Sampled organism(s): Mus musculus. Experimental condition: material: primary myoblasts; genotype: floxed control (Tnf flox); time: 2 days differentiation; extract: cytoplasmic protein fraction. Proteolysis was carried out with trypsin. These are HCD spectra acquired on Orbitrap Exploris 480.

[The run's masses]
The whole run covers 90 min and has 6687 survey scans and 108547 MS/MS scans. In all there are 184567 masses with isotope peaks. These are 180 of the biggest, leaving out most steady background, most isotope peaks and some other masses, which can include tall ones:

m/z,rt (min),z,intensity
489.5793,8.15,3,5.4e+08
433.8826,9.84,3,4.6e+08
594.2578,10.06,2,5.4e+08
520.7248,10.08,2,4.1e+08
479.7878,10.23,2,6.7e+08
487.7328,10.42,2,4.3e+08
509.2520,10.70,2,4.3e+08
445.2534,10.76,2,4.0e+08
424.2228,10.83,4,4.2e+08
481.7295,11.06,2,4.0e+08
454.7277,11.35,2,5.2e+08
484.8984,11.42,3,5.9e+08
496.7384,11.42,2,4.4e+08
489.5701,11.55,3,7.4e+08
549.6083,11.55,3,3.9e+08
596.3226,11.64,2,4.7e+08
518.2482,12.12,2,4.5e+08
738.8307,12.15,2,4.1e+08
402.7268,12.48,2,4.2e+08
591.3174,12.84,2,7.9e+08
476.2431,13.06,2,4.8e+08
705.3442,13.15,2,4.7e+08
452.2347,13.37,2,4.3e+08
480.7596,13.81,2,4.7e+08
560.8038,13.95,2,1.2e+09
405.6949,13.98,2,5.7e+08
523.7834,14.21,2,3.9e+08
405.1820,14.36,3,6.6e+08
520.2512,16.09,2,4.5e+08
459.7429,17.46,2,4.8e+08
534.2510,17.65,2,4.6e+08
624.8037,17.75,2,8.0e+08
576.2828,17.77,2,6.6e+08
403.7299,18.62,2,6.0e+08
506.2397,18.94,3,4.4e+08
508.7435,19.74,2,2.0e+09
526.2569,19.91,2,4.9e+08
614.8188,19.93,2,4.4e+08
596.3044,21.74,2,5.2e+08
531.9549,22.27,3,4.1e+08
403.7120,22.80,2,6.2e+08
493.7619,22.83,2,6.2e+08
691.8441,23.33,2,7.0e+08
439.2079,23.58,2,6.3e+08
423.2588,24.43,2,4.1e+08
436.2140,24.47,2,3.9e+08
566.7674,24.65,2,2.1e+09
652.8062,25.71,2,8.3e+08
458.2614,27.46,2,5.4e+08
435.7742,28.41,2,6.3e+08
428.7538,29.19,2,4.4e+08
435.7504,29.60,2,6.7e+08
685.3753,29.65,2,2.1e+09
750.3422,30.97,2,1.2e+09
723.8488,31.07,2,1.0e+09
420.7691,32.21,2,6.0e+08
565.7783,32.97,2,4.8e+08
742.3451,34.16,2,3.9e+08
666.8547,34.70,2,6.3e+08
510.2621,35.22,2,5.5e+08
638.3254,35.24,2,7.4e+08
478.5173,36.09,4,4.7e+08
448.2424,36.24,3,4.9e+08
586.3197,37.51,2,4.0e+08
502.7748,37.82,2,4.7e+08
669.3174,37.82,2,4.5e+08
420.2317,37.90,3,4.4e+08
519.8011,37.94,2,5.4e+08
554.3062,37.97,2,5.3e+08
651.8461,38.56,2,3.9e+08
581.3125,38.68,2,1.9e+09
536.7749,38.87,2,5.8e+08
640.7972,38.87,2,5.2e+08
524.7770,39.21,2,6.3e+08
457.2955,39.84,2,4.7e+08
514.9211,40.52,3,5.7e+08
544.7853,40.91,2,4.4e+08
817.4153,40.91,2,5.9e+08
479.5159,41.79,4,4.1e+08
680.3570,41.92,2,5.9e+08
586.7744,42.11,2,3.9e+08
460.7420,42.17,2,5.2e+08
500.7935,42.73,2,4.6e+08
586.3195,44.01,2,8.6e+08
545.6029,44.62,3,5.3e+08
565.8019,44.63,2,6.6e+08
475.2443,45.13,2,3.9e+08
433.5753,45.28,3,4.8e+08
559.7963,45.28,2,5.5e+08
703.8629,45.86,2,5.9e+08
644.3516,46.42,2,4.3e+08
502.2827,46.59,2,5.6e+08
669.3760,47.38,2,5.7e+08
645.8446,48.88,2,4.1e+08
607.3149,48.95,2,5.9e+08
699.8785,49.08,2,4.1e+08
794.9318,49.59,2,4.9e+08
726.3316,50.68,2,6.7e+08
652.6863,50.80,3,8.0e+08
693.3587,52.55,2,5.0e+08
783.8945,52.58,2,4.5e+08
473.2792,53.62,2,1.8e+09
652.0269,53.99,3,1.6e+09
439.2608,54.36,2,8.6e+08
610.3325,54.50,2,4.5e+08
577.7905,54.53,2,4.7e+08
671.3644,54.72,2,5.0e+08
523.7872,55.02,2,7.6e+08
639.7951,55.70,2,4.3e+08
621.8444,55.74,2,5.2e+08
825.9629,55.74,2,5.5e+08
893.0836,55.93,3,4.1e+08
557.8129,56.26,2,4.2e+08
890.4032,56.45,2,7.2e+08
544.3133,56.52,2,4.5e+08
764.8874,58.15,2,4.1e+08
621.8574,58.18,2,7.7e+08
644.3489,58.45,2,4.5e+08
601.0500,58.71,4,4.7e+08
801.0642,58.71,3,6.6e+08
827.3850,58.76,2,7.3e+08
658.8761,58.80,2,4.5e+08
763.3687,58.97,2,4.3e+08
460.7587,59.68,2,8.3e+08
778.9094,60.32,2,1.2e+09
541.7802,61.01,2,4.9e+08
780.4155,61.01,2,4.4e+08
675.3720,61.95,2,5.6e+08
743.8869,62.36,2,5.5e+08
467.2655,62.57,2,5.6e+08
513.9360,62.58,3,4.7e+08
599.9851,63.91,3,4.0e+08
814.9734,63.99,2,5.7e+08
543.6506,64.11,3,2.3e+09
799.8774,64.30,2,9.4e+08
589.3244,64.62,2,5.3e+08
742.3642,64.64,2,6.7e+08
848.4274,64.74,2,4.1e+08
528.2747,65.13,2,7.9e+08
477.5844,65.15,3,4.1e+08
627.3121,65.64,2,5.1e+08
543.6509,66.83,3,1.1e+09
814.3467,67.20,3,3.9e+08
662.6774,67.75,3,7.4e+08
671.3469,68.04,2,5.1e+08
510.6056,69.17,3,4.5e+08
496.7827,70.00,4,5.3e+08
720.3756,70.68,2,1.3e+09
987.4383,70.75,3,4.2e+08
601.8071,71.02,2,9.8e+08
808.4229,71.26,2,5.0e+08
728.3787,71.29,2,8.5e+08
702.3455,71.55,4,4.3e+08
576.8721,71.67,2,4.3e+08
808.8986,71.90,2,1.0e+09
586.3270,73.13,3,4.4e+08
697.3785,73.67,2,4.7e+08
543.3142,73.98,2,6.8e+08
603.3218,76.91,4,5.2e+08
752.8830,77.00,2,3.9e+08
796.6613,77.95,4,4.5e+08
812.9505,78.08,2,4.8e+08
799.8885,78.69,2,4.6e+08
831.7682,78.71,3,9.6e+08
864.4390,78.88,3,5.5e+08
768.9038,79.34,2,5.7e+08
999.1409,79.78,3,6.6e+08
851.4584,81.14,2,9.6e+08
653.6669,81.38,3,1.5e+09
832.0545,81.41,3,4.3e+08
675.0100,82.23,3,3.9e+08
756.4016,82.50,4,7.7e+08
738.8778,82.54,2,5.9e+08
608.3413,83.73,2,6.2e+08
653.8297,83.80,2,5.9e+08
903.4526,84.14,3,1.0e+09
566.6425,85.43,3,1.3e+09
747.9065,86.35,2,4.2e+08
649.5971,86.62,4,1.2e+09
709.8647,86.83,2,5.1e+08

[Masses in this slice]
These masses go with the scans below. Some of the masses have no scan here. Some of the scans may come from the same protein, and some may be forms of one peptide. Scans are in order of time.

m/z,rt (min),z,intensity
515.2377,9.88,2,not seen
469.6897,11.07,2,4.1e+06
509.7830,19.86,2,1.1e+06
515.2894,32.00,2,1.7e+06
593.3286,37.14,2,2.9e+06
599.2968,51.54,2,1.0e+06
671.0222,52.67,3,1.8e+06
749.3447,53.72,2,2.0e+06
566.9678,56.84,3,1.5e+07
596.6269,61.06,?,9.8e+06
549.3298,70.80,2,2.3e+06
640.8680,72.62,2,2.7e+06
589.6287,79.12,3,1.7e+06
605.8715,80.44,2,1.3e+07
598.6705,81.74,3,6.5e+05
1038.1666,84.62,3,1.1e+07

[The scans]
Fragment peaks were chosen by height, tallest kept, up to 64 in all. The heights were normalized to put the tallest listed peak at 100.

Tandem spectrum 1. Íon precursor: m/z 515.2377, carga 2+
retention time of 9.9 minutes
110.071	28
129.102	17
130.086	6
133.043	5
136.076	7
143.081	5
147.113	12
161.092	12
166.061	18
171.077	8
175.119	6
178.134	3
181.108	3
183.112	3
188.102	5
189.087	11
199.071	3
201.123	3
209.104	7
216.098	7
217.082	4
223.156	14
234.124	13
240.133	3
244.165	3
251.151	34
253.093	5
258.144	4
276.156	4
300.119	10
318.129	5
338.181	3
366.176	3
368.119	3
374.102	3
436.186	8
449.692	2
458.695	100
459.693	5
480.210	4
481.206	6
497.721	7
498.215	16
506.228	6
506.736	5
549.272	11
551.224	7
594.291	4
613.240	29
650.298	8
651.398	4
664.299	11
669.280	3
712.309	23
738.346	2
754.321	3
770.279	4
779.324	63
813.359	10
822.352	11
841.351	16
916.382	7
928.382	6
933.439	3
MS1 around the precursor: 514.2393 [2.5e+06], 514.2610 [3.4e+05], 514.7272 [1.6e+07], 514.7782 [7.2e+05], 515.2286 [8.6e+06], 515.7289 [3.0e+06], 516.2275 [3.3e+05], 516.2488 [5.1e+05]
Assignment: LHDDLC[Carbamidomethyl]EK [0.99]
Annotation: 110.071 = Imm-H, 129.102 = y_1-18, 130.086 = y_1-17, 133.043 = Imm-C(cam), 147.113 = y_1, 223.156 = a_2, 251.151 = b_2, 253.093 = int(HD), 258.144 = y_2-18, 276.156 = y_2, 338.181 = a_3, 366.176 = b_3, 368.119 = int(HDD), 436.186 = y_3, 449.692 = y_7-18^2+, 458.695 = y_7^2+, 481.206 = b_4, 506.228 = precursor-18^2+, 549.272 = y_4, 594.291 = b_5, 664.299 = y_5, 754.321 = b_6, 779.324 = y_6, 916.382 = y_7

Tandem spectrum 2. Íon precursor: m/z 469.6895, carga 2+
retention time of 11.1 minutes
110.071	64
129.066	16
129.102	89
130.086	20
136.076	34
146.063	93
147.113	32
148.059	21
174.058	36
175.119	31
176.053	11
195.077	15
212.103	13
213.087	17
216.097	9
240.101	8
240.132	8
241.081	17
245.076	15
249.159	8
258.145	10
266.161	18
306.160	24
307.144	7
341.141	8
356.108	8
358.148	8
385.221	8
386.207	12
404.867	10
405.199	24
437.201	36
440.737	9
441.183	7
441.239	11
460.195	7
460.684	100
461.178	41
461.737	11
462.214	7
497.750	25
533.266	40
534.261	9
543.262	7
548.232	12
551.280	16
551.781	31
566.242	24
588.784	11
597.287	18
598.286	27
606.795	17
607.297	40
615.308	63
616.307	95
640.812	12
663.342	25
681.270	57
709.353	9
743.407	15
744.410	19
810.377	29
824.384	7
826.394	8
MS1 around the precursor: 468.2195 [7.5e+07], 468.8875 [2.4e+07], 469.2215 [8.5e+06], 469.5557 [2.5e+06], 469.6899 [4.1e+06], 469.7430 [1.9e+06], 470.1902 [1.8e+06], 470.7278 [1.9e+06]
Assignment: QEDEMMR [0.99]
Annotation: 175.119 = y_1, 240.101 = b_2-18, 241.081 = b_2-17, 306.160 = y_2, 341.141 = y_5^2+, 356.108 = b_3-17, 437.201 = y_3, 460.684 = precursor-18^2+, 461.178 = precursor-17^2+, 548.232 = y_4-18, 566.242 = y_4, 681.270 = y_5

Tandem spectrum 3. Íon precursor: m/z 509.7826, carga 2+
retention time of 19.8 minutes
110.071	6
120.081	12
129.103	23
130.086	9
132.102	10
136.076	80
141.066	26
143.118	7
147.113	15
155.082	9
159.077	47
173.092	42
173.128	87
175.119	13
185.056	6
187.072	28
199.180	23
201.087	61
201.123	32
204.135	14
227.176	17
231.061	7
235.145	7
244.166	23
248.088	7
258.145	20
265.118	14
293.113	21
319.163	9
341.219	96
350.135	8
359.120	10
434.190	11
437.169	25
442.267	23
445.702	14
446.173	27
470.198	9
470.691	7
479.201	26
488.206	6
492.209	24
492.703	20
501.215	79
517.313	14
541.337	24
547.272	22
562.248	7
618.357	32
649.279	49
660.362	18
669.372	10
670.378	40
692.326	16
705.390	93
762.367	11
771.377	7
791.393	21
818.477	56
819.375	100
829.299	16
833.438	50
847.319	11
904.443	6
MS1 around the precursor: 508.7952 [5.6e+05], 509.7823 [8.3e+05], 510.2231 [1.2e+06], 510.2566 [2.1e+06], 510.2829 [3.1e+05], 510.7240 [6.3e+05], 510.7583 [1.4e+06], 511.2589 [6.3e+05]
Assignment: AEISTTQLR [0.99]
Annotation: 173.092 = a_2, 175.119 = y_1, 201.087 = b_2, 517.313 = y_4, 618.357 = y_5, 705.390 = y_6, 818.477 = y_7
Another precursor seems to contribute: GEYEVTPPK (2+), giving 147.113 = y_1, 187.072 = b_2, 244.166 = y_2, 341.219 = y_3, 350.135 = b_3, 442.267 = y_4, 541.337 = y_5, 670.378 = y_6, 833.438 = y_7

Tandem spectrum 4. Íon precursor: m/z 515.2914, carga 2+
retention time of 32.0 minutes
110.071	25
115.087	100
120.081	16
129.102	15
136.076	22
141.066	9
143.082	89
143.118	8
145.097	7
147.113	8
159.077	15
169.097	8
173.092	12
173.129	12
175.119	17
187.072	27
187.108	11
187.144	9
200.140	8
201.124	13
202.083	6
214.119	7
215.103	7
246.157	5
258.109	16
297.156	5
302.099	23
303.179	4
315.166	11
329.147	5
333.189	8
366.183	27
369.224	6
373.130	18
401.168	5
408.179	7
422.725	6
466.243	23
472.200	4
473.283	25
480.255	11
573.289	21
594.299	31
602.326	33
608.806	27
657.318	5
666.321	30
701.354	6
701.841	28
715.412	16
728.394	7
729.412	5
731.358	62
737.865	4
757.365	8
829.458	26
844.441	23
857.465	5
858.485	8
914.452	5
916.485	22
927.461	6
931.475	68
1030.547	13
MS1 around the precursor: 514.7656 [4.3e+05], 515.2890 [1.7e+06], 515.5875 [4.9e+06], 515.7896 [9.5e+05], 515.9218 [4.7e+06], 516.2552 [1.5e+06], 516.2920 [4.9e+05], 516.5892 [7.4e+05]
Assignment: LSNLEGLGAR [0.99]
Annotation: 173.129 = a_2, 175.119 = y_1, 201.124 = b_2, 246.157 = y_2, 297.156 = b_3-18, 303.179 = y_3, 315.166 = b_3, 473.283 = y_5, 602.326 = y_6, 715.412 = y_7, 829.458 = y_8, 916.485 = y_9
Another precursor seems to contribute: AAADADVSLHNFSAR (3+), giving 143.082 = b_2, 214.119 = b_3, 329.147 = b_4, 333.189 = y_3, 480.255 = y_4, 594.299 = y_5, 731.358 = y_6, 844.441 = y_7, 931.475 = y_8, 1030.547 = y_9

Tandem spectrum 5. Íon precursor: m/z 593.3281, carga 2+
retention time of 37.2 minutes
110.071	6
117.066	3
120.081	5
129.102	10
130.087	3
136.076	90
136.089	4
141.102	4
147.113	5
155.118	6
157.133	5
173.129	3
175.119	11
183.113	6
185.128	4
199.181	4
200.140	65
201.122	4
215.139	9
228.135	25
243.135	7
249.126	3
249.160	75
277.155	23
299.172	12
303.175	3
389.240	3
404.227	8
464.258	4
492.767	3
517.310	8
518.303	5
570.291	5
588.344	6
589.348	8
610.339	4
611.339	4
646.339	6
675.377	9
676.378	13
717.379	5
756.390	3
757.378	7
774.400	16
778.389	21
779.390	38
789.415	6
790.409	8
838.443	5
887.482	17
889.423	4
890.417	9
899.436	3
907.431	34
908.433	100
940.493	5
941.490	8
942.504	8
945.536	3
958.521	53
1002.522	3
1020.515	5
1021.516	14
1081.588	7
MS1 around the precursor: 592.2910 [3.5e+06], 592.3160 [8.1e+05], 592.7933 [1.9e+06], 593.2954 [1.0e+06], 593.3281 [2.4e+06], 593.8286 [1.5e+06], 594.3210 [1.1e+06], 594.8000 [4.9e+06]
Assignment: NIAIQQELEK [0.99]
Annotation: 129.102 = y_1-18, 130.087 = y_1-17, 147.113 = y_1, 200.140 = a_2, 228.135 = b_2, 299.172 = b_3, 389.240 = y_3, 646.339 = y_5, 756.390 = y_6-18, 757.378 = y_6-17, 774.400 = y_6, 887.482 = y_7, 941.490 = y_8-17, 958.521 = y_8

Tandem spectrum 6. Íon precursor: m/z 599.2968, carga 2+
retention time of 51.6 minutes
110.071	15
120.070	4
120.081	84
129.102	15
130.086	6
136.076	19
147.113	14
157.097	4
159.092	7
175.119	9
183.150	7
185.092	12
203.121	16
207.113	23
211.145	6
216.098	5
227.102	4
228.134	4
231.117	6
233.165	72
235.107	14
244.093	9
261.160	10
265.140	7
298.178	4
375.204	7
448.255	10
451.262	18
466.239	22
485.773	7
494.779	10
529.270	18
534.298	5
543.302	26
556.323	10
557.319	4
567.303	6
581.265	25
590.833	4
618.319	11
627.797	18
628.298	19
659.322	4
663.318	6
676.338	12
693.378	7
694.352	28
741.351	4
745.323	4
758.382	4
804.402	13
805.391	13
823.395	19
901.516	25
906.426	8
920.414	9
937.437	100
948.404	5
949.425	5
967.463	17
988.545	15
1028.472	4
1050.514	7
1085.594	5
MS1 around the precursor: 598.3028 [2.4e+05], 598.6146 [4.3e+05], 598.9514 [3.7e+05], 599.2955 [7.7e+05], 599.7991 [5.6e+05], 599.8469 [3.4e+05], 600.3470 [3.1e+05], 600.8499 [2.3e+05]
Assignment: FINELDSGFR [0.99]
Annotation: 120.081 = Imm-F, 175.119 = y_1, 216.098 = int(NE-28), 228.134 = int(IN), 233.165 = a_2, 244.093 = int(NE), 261.160 = b_2, 375.204 = b_3, 466.239 = y_4, 581.265 = y_5, 676.338 = y_6-18, 694.352 = y_6, 805.391 = y_7-18, 823.395 = y_7, 920.414 = y_8-17, 937.437 = y_8, 1050.514 = y_9

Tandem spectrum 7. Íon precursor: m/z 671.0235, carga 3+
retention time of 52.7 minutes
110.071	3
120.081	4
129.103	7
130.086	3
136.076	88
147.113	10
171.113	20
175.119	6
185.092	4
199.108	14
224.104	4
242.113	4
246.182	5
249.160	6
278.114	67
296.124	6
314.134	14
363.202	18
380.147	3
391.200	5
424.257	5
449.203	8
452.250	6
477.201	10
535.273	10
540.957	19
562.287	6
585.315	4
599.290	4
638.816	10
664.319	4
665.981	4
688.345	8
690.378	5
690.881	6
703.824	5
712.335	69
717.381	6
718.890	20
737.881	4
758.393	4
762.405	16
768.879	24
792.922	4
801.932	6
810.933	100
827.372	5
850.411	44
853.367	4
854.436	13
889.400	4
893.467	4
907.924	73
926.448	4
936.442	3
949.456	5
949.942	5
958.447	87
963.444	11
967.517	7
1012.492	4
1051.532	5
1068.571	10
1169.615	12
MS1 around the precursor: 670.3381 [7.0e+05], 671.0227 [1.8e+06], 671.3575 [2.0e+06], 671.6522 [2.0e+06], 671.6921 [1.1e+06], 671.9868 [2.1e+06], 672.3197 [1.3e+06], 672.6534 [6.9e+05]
Assignment: GGYIPSGPITTIHENEVVK [0.99]
Annotation: 110.071 = Imm-H, 129.103 = y_1-18, 130.086 = y_1-17, 136.076 = Imm-Y, 147.113 = y_1, 185.092 = int(PS), 224.104 = int(PSG-18), 242.113 = int(PSG), 246.182 = y_2, 278.114 = b_3, 363.202 = a_4, 391.200 = b_4, 452.250 = int(PSGPI), 585.315 = y_10^2+, 690.378 = y_12^2+, 690.881 = y_12^2+ isotope, 717.381 = y_6, 718.890 = y_13^2+, 762.405 = y_14^2+, 801.932 = y_15-18^2+, 810.933 = y_15^2+, 854.436 = y_7, 967.517 = y_8, 1051.532 = y_9-17, 1068.571 = y_9, 1169.615 = y_10

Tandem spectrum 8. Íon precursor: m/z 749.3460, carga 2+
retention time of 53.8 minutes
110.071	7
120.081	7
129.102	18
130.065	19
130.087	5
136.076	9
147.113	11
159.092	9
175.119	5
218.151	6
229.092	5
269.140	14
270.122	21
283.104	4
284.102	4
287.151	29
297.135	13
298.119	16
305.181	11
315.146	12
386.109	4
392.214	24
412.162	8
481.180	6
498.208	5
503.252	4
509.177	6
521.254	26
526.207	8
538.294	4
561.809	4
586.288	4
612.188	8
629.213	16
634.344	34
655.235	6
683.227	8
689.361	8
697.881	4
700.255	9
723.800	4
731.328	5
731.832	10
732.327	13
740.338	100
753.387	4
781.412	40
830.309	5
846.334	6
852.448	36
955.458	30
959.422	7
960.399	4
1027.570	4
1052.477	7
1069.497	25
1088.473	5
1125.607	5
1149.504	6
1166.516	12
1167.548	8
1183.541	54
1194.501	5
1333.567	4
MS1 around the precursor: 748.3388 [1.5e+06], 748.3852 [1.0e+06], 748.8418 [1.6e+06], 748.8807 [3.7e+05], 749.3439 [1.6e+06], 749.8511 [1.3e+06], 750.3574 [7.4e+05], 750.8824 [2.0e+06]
Assignment: QWNNCAFLESSAK [0.99]
Annotation: 120.081 = Imm-F, 129.102 = y_1-18, 130.087 = y_1-17, 147.113 = y_1, 159.092 = Imm-W, 218.151 = y_2, 229.092 = int(NN), 287.151 = a_2, 297.135 = b_2-18, 298.119 = b_2-17, 305.181 = y_3, 315.146 = b_2, 392.214 = y_4, 412.162 = b_3-17, 503.252 = y_5-18, 521.254 = y_5, 526.207 = b_4-17, 629.213 = b_5-17, 634.344 = y_6, 700.255 = b_6-17, 740.338 = precursor-18^2+, 781.412 = y_7, 846.334 = b_7-18, 852.448 = y_8, 955.458 = y_9, 959.422 = b_8-18, 960.399 = b_8-17, 1052.477 = y_10-17, 1069.497 = y_10, 1088.473 = b_9-18, 1166.516 = y_11-17, 1183.541 = y_11, 1333.567 = b_12-18

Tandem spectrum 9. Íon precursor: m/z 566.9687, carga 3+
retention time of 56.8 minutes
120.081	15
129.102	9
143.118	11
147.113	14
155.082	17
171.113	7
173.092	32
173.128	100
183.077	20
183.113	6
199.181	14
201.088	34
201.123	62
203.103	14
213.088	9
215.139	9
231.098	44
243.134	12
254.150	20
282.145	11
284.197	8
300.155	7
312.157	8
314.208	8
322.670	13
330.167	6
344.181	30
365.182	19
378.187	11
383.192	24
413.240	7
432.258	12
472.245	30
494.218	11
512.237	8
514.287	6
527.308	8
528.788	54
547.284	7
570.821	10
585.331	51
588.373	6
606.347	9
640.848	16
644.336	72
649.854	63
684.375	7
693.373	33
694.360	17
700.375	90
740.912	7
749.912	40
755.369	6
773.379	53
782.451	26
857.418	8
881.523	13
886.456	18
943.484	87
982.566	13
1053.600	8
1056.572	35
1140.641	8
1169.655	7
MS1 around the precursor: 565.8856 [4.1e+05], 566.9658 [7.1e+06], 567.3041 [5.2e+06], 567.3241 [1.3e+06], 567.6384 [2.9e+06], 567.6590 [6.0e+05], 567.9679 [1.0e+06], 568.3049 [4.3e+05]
Assignment: EAVTEILGIEPDREK [0.99]
Annotation: 129.102 = y_1-18, 143.118 = int(AV-28), 147.113 = y_1, 171.113 = int(AV), 173.092 = a_2, 183.077 = b_2-18, 201.088 = b_2, 203.103 = int(TE-28), 213.088 = int(PD), 215.139 = int(EI-28), 231.098 = int(TE), 243.134 = int(EI), 282.145 = b_3-18, 284.197 = int(ILG), 300.155 = b_3, 312.157 = int(VTE-18), 322.670 = y_5^2+, 330.167 = int(VTE), 344.181 = int(TEI), 378.187 = y_6-18^2+, 383.192 = b_4-18, 413.240 = int(EILG), 432.258 = y_3, 472.245 = y_8^2+, 512.237 = b_5-18, 528.788 = y_9^2+, 547.284 = y_4, 585.331 = y_10^2+, 640.848 = y_11-18^2+, 644.336 = y_5, 649.854 = y_11^2+, 700.375 = y_12^2+, 740.912 = y_13-18^2+, 749.912 = y_13^2+, 755.369 = y_6-18, 773.379 = y_6, 886.456 = y_7, 943.484 = y_8, 1056.572 = y_9, 1169.655 = y_10
Another precursor seems to contribute: SLLSSASATVGHGLTAVK (3+), giving 201.123 = b_2, 314.208 = b_3, 588.373 = y_6, 782.451 = y_8, 881.523 = y_9, 982.566 = y_10, 1053.600 = y_11, 1140.641 = y_12

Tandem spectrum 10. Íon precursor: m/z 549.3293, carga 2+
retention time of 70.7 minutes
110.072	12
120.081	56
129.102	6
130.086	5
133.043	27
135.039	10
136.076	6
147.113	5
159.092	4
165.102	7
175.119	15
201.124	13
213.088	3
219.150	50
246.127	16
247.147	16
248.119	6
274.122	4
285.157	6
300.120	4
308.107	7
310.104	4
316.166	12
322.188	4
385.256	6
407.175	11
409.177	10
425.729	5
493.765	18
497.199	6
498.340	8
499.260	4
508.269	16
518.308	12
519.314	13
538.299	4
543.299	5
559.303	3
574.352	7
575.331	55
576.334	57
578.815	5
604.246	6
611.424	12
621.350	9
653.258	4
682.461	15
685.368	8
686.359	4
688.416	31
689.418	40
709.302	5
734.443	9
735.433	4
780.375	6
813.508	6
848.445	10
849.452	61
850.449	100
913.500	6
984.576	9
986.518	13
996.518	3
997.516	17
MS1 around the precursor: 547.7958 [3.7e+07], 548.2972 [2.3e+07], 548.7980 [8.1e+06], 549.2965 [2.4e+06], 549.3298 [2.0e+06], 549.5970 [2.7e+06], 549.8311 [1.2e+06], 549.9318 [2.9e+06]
Assignment: IGNMALLPLR [0.90]
Annotation: 175.119 = y_1, 285.157 = b_3, 385.256 = y_3, 498.340 = y_4, 611.424 = y_5, 682.461 = y_6, 813.508 = y_7, 984.576 = y_9

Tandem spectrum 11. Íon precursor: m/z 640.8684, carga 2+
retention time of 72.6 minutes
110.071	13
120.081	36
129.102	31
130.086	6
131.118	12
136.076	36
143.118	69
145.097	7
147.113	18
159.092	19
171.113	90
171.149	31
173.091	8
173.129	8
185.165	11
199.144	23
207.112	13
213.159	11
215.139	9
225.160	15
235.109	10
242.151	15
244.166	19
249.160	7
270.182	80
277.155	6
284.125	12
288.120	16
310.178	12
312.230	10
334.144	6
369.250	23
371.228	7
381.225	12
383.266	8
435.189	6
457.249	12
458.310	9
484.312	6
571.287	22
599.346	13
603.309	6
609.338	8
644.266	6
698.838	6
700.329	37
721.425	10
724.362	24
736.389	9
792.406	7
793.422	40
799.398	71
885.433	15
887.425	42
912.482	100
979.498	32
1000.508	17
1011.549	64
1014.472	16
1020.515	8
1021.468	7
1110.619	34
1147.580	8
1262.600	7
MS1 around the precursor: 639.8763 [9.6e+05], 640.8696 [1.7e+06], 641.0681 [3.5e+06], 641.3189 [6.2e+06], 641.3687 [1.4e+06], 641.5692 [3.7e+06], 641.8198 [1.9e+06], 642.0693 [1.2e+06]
Assignment: AVVVLVENFYK [0.99]
Annotation: 120.081 = Imm-F, 129.102 = y_1-18, 130.086 = y_1-17, 136.076 = Imm-Y, 143.118 = a_2, 147.113 = y_1, 171.113 = b_2, 171.149 = int(VV-28), 185.165 = int(VL-28), 199.144 = int(VV), 213.159 = int(VL), 270.182 = b_3, 310.178 = y_2, 312.230 = int(VVL), 369.250 = b_4, 457.249 = y_3, 571.287 = y_4, 700.329 = y_5, 799.398 = y_6, 912.482 = y_7, 1011.549 = y_8, 1110.619 = y_9
Another precursor seems to contribute: KIEIDNGDELTADFLYDEVHPK (4+), giving 244.166 = y_2, 371.228 = b_3, 381.225 = y_3, 484.312 = b_4, 609.338 = y_5, 724.362 = y_6, 885.433 = b_8, 887.425 = y_7, 1000.508 = y_8, 1014.472 = b_9, 1147.580 = y_9, 1262.600 = y_10

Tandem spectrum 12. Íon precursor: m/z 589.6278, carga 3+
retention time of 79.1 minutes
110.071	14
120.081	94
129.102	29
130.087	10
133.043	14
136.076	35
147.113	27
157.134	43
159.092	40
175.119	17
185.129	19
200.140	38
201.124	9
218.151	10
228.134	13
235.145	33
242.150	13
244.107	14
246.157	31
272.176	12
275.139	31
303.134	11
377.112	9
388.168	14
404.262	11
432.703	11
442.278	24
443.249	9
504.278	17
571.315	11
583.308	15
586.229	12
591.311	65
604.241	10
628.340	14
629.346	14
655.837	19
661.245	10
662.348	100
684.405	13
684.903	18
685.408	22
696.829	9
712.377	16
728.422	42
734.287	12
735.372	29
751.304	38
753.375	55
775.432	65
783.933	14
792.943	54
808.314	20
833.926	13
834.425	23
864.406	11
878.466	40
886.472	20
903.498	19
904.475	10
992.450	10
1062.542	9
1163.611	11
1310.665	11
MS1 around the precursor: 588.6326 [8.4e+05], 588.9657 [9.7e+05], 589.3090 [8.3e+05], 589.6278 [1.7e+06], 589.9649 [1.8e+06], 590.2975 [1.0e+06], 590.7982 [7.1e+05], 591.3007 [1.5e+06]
Assignment: NLC[Carbamidomethyl]SEFLQLASANTAK [0.99]
Annotation: 120.081 = Imm-F, 129.102 = y_1-18, 130.087 = y_1-17, 133.043 = Imm-C(cam), 147.113 = y_1, 157.134 = int(LA-28), 185.129 = int(LA), 200.140 = a_2, 201.124 = y_2-17, 218.151 = y_2, 228.134 = b_2, 242.150 = int(LQ), 377.112 = int(C[Carbamidomethyl]SE), 388.168 = b_3, 443.249 = y_9-18^2+, 504.278 = y_5, 586.229 = b_5-18, 591.311 = y_6, 604.241 = b_5, 662.348 = y_7, 734.287 = b_6-17, 751.304 = b_6, 775.432 = y_8, 886.472 = y_9-17, 903.498 = y_9, 992.450 = b_8

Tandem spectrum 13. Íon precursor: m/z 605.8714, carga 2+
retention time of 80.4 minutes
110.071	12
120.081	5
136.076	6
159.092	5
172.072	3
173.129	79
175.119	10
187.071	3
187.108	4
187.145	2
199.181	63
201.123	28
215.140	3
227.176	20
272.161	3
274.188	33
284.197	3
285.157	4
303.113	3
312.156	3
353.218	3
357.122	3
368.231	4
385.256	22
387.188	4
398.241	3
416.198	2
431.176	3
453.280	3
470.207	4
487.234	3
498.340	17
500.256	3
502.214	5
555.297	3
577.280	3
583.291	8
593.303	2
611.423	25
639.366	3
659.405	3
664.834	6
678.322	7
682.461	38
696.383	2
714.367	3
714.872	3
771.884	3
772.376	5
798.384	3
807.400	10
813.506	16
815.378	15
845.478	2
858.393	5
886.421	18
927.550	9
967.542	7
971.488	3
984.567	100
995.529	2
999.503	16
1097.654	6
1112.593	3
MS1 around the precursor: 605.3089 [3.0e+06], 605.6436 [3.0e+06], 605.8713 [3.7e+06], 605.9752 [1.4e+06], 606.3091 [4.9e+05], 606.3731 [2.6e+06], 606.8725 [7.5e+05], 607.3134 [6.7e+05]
Relative to scan 10, this peptide measures about 113.08 Da heavier. Shared peaks include that scan's y_1, y_3, y_4, y_5, y_6, y_7 and y_9. Moved by the same mass: that scan's b_3 to 398.241 (b_4 here).
Assignment: LIGNMALLPLR [0.99]
Annotation: 172.072 = int(GN), 175.119 = y_1, 199.181 = a_2, 227.176 = b_2, 284.197 = b_3, 285.157 = int(IGN), 303.113 = int(GNM), 368.231 = y_3-17, 385.256 = y_3, 398.241 = b_4, 416.198 = int(IGNM), 498.340 = y_4, 583.291 = b_6-17, 611.423 = y_5, 682.461 = y_6, 813.506 = y_7, 927.550 = y_8, 967.542 = y_9-17, 984.567 = y_9, 1097.654 = y_10
Another precursor seems to contribute: SLADVDTILAHTMGDVR (3+), giving 201.123 = b_2, 272.161 = b_3, 274.188 = y_2, 387.188 = b_4, 577.280 = y_5, 678.322 = y_6, 815.378 = y_7, 886.421 = y_8, 999.503 = y_9, 1112.593 = y_10

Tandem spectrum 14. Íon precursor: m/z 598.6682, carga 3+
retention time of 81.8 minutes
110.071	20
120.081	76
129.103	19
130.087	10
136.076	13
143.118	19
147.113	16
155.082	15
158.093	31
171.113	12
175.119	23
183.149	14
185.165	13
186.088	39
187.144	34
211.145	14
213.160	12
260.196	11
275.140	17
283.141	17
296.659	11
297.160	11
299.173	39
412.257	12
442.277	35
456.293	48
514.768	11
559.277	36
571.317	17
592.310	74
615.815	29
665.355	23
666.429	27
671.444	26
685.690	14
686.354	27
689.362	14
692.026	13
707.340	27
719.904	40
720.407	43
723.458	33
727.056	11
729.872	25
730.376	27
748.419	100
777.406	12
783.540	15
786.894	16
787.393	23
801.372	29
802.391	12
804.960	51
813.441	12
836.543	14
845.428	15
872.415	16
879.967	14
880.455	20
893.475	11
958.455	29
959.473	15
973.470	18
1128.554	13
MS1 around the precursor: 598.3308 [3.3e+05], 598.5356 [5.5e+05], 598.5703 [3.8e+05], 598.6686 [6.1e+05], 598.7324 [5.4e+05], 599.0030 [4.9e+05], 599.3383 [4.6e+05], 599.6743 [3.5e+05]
Assignment: NALGPGLSPELGPLPALR plus a sodium ion in place of a proton (+21.982 Da), site not determined [0.40]
Annotation: 158.093 = a_2, 175.119 = y_1, 186.088 = b_2, 299.173 = b_3, 456.293 = y_4, 666.429 = y_6, 719.904 = y_14^2+, 720.407 = y_14^2+ isotope, 723.458 = y_7, 748.419 = y_15^2+, 804.960 = y_16^2+, 836.543 = y_8, 958.455 = b_10, 1128.554 = b_12

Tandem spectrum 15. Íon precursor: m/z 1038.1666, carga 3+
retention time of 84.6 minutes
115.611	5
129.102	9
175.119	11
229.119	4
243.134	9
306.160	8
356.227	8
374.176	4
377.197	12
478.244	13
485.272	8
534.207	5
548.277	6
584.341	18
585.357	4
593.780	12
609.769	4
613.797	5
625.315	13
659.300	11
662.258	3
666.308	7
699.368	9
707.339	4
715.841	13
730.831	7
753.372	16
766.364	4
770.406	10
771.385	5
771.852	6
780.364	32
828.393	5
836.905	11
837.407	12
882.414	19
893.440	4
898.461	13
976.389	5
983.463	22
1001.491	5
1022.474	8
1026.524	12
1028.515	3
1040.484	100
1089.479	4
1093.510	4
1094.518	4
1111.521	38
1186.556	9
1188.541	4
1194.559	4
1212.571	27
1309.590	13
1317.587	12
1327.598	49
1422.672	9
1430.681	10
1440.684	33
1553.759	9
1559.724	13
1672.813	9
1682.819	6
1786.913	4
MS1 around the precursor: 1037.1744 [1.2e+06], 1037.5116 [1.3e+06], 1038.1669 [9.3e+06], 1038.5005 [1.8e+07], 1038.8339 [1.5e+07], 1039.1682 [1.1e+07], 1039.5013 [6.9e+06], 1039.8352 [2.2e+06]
Assignment: KQVEVDAQQC[Carbamidomethyl]MLEILDTAGTEQFTAMR [0.99]
Annotation: 175.119 = y_1, 229.119 = int(VE), 243.134 = int(LE), 306.160 = y_2, 356.227 = b_3, 374.176 = int(MLE), 377.197 = y_3, 478.244 = y_4, 485.272 = b_4, 534.207 = int(C[Carbamidomethyl]MLE), 584.341 = b_5, 593.780 = b_10^2+, 625.315 = y_5, 659.300 = b_11^2+, 699.368 = b_6, 715.841 = b_12^2+, 753.372 = y_6, 770.406 = b_7, 771.852 = b_13-17^2+, 780.364 = b_13^2+, 828.393 = b_14-17^2+, 836.905 = b_14^2+, 837.407 = b_14^2+ isotope, 882.414 = y_7, 893.440 = b_15^2+, 898.461 = b_8, 983.463 = y_8, 1001.491 = b_17^2+, 1022.474 = y_9-18, 1026.524 = b_9, 1040.484 = y_9, 1093.510 = y_10-18, 1094.518 = y_10-18 isotope, 1111.521 = y_10, 1186.556 = b_10, 1194.559 = y_11-18, 1212.571 = y_11, 1309.590 = y_12-18, 1317.587 = b_11, 1327.598 = y_12, 1422.672 = y_13-18, 1430.681 = b_12, 1440.684 = y_13, 1553.759 = y_14, 1559.724 = b_13, 1672.813 = b_14, 1682.819 = y_15

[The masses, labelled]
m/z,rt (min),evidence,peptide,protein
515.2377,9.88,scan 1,LHDDLC[Carbamidomethyl]EK,Lrrc47
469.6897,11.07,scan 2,QEDEMMR,Arpc3
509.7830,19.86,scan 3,AEISTTQLR,Wwc2
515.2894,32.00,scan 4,LSNLEGLGAR,Hexosyltransferase (Q80TE1)
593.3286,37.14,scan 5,NIAIQQELEK,Stambp
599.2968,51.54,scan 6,FINELDSGFR,Tsn
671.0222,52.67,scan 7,GGYIPSGPITTIHENEVVK,Wwc2
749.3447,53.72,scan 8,QWNNCAFLESSAK,Rap1b
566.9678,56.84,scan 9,EAVTEILGIEPDREK,Tsn
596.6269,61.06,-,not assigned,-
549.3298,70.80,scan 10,IGNMALLPLR,Arpc3
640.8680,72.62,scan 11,AVVVLVENFYK,S100a16
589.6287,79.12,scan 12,NLC[Carbamidomethyl]SEFLQLASANTAK,Stambp
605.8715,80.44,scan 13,LIGNMALLPLR,Arpc3
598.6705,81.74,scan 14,"NALGPGLSPELGPLPALR, carrying a sodium ion in place of a proton (+21.982 Da) at an undetermined site (only a guess)","Lrrc47, if the peptide is right"
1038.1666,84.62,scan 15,KQVEVDAQQC[Carbamidomethyl]MLEILDTAGTEQFTAMR,Rap1b

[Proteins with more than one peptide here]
- Scans 2, 10 and 13: 3 peptides of Actin-related protein 2/3 complex subunit 3 (Arpc3, Q9JM76). These scans cover residues 15-25 and 124-130 of its 178 residues.
- Scans 3 and 7: 2 peptides of Protein WWC2 (Wwc2, Q6NXJ0). These scans cover residues 166-174 and 494-512 of its 1187 residues.
- Scans 5 and 12: 2 peptides of STAM-binding protein (Stambp, Q9CQ26). These scans cover residues 135-144 and 262-277 of its 424 residues.
- Scans 6 and 9: 2 peptides of Translin (Tsn, Q62348). These scans cover residues 117-131 and 173-182 of its 228 residues.
- Scans 8 and 15: 2 peptides of Ras-related protein Rap-1b (Rap1b, Q99JI6). These scans cover residues 42-68 and 137-149 of its 184 residues.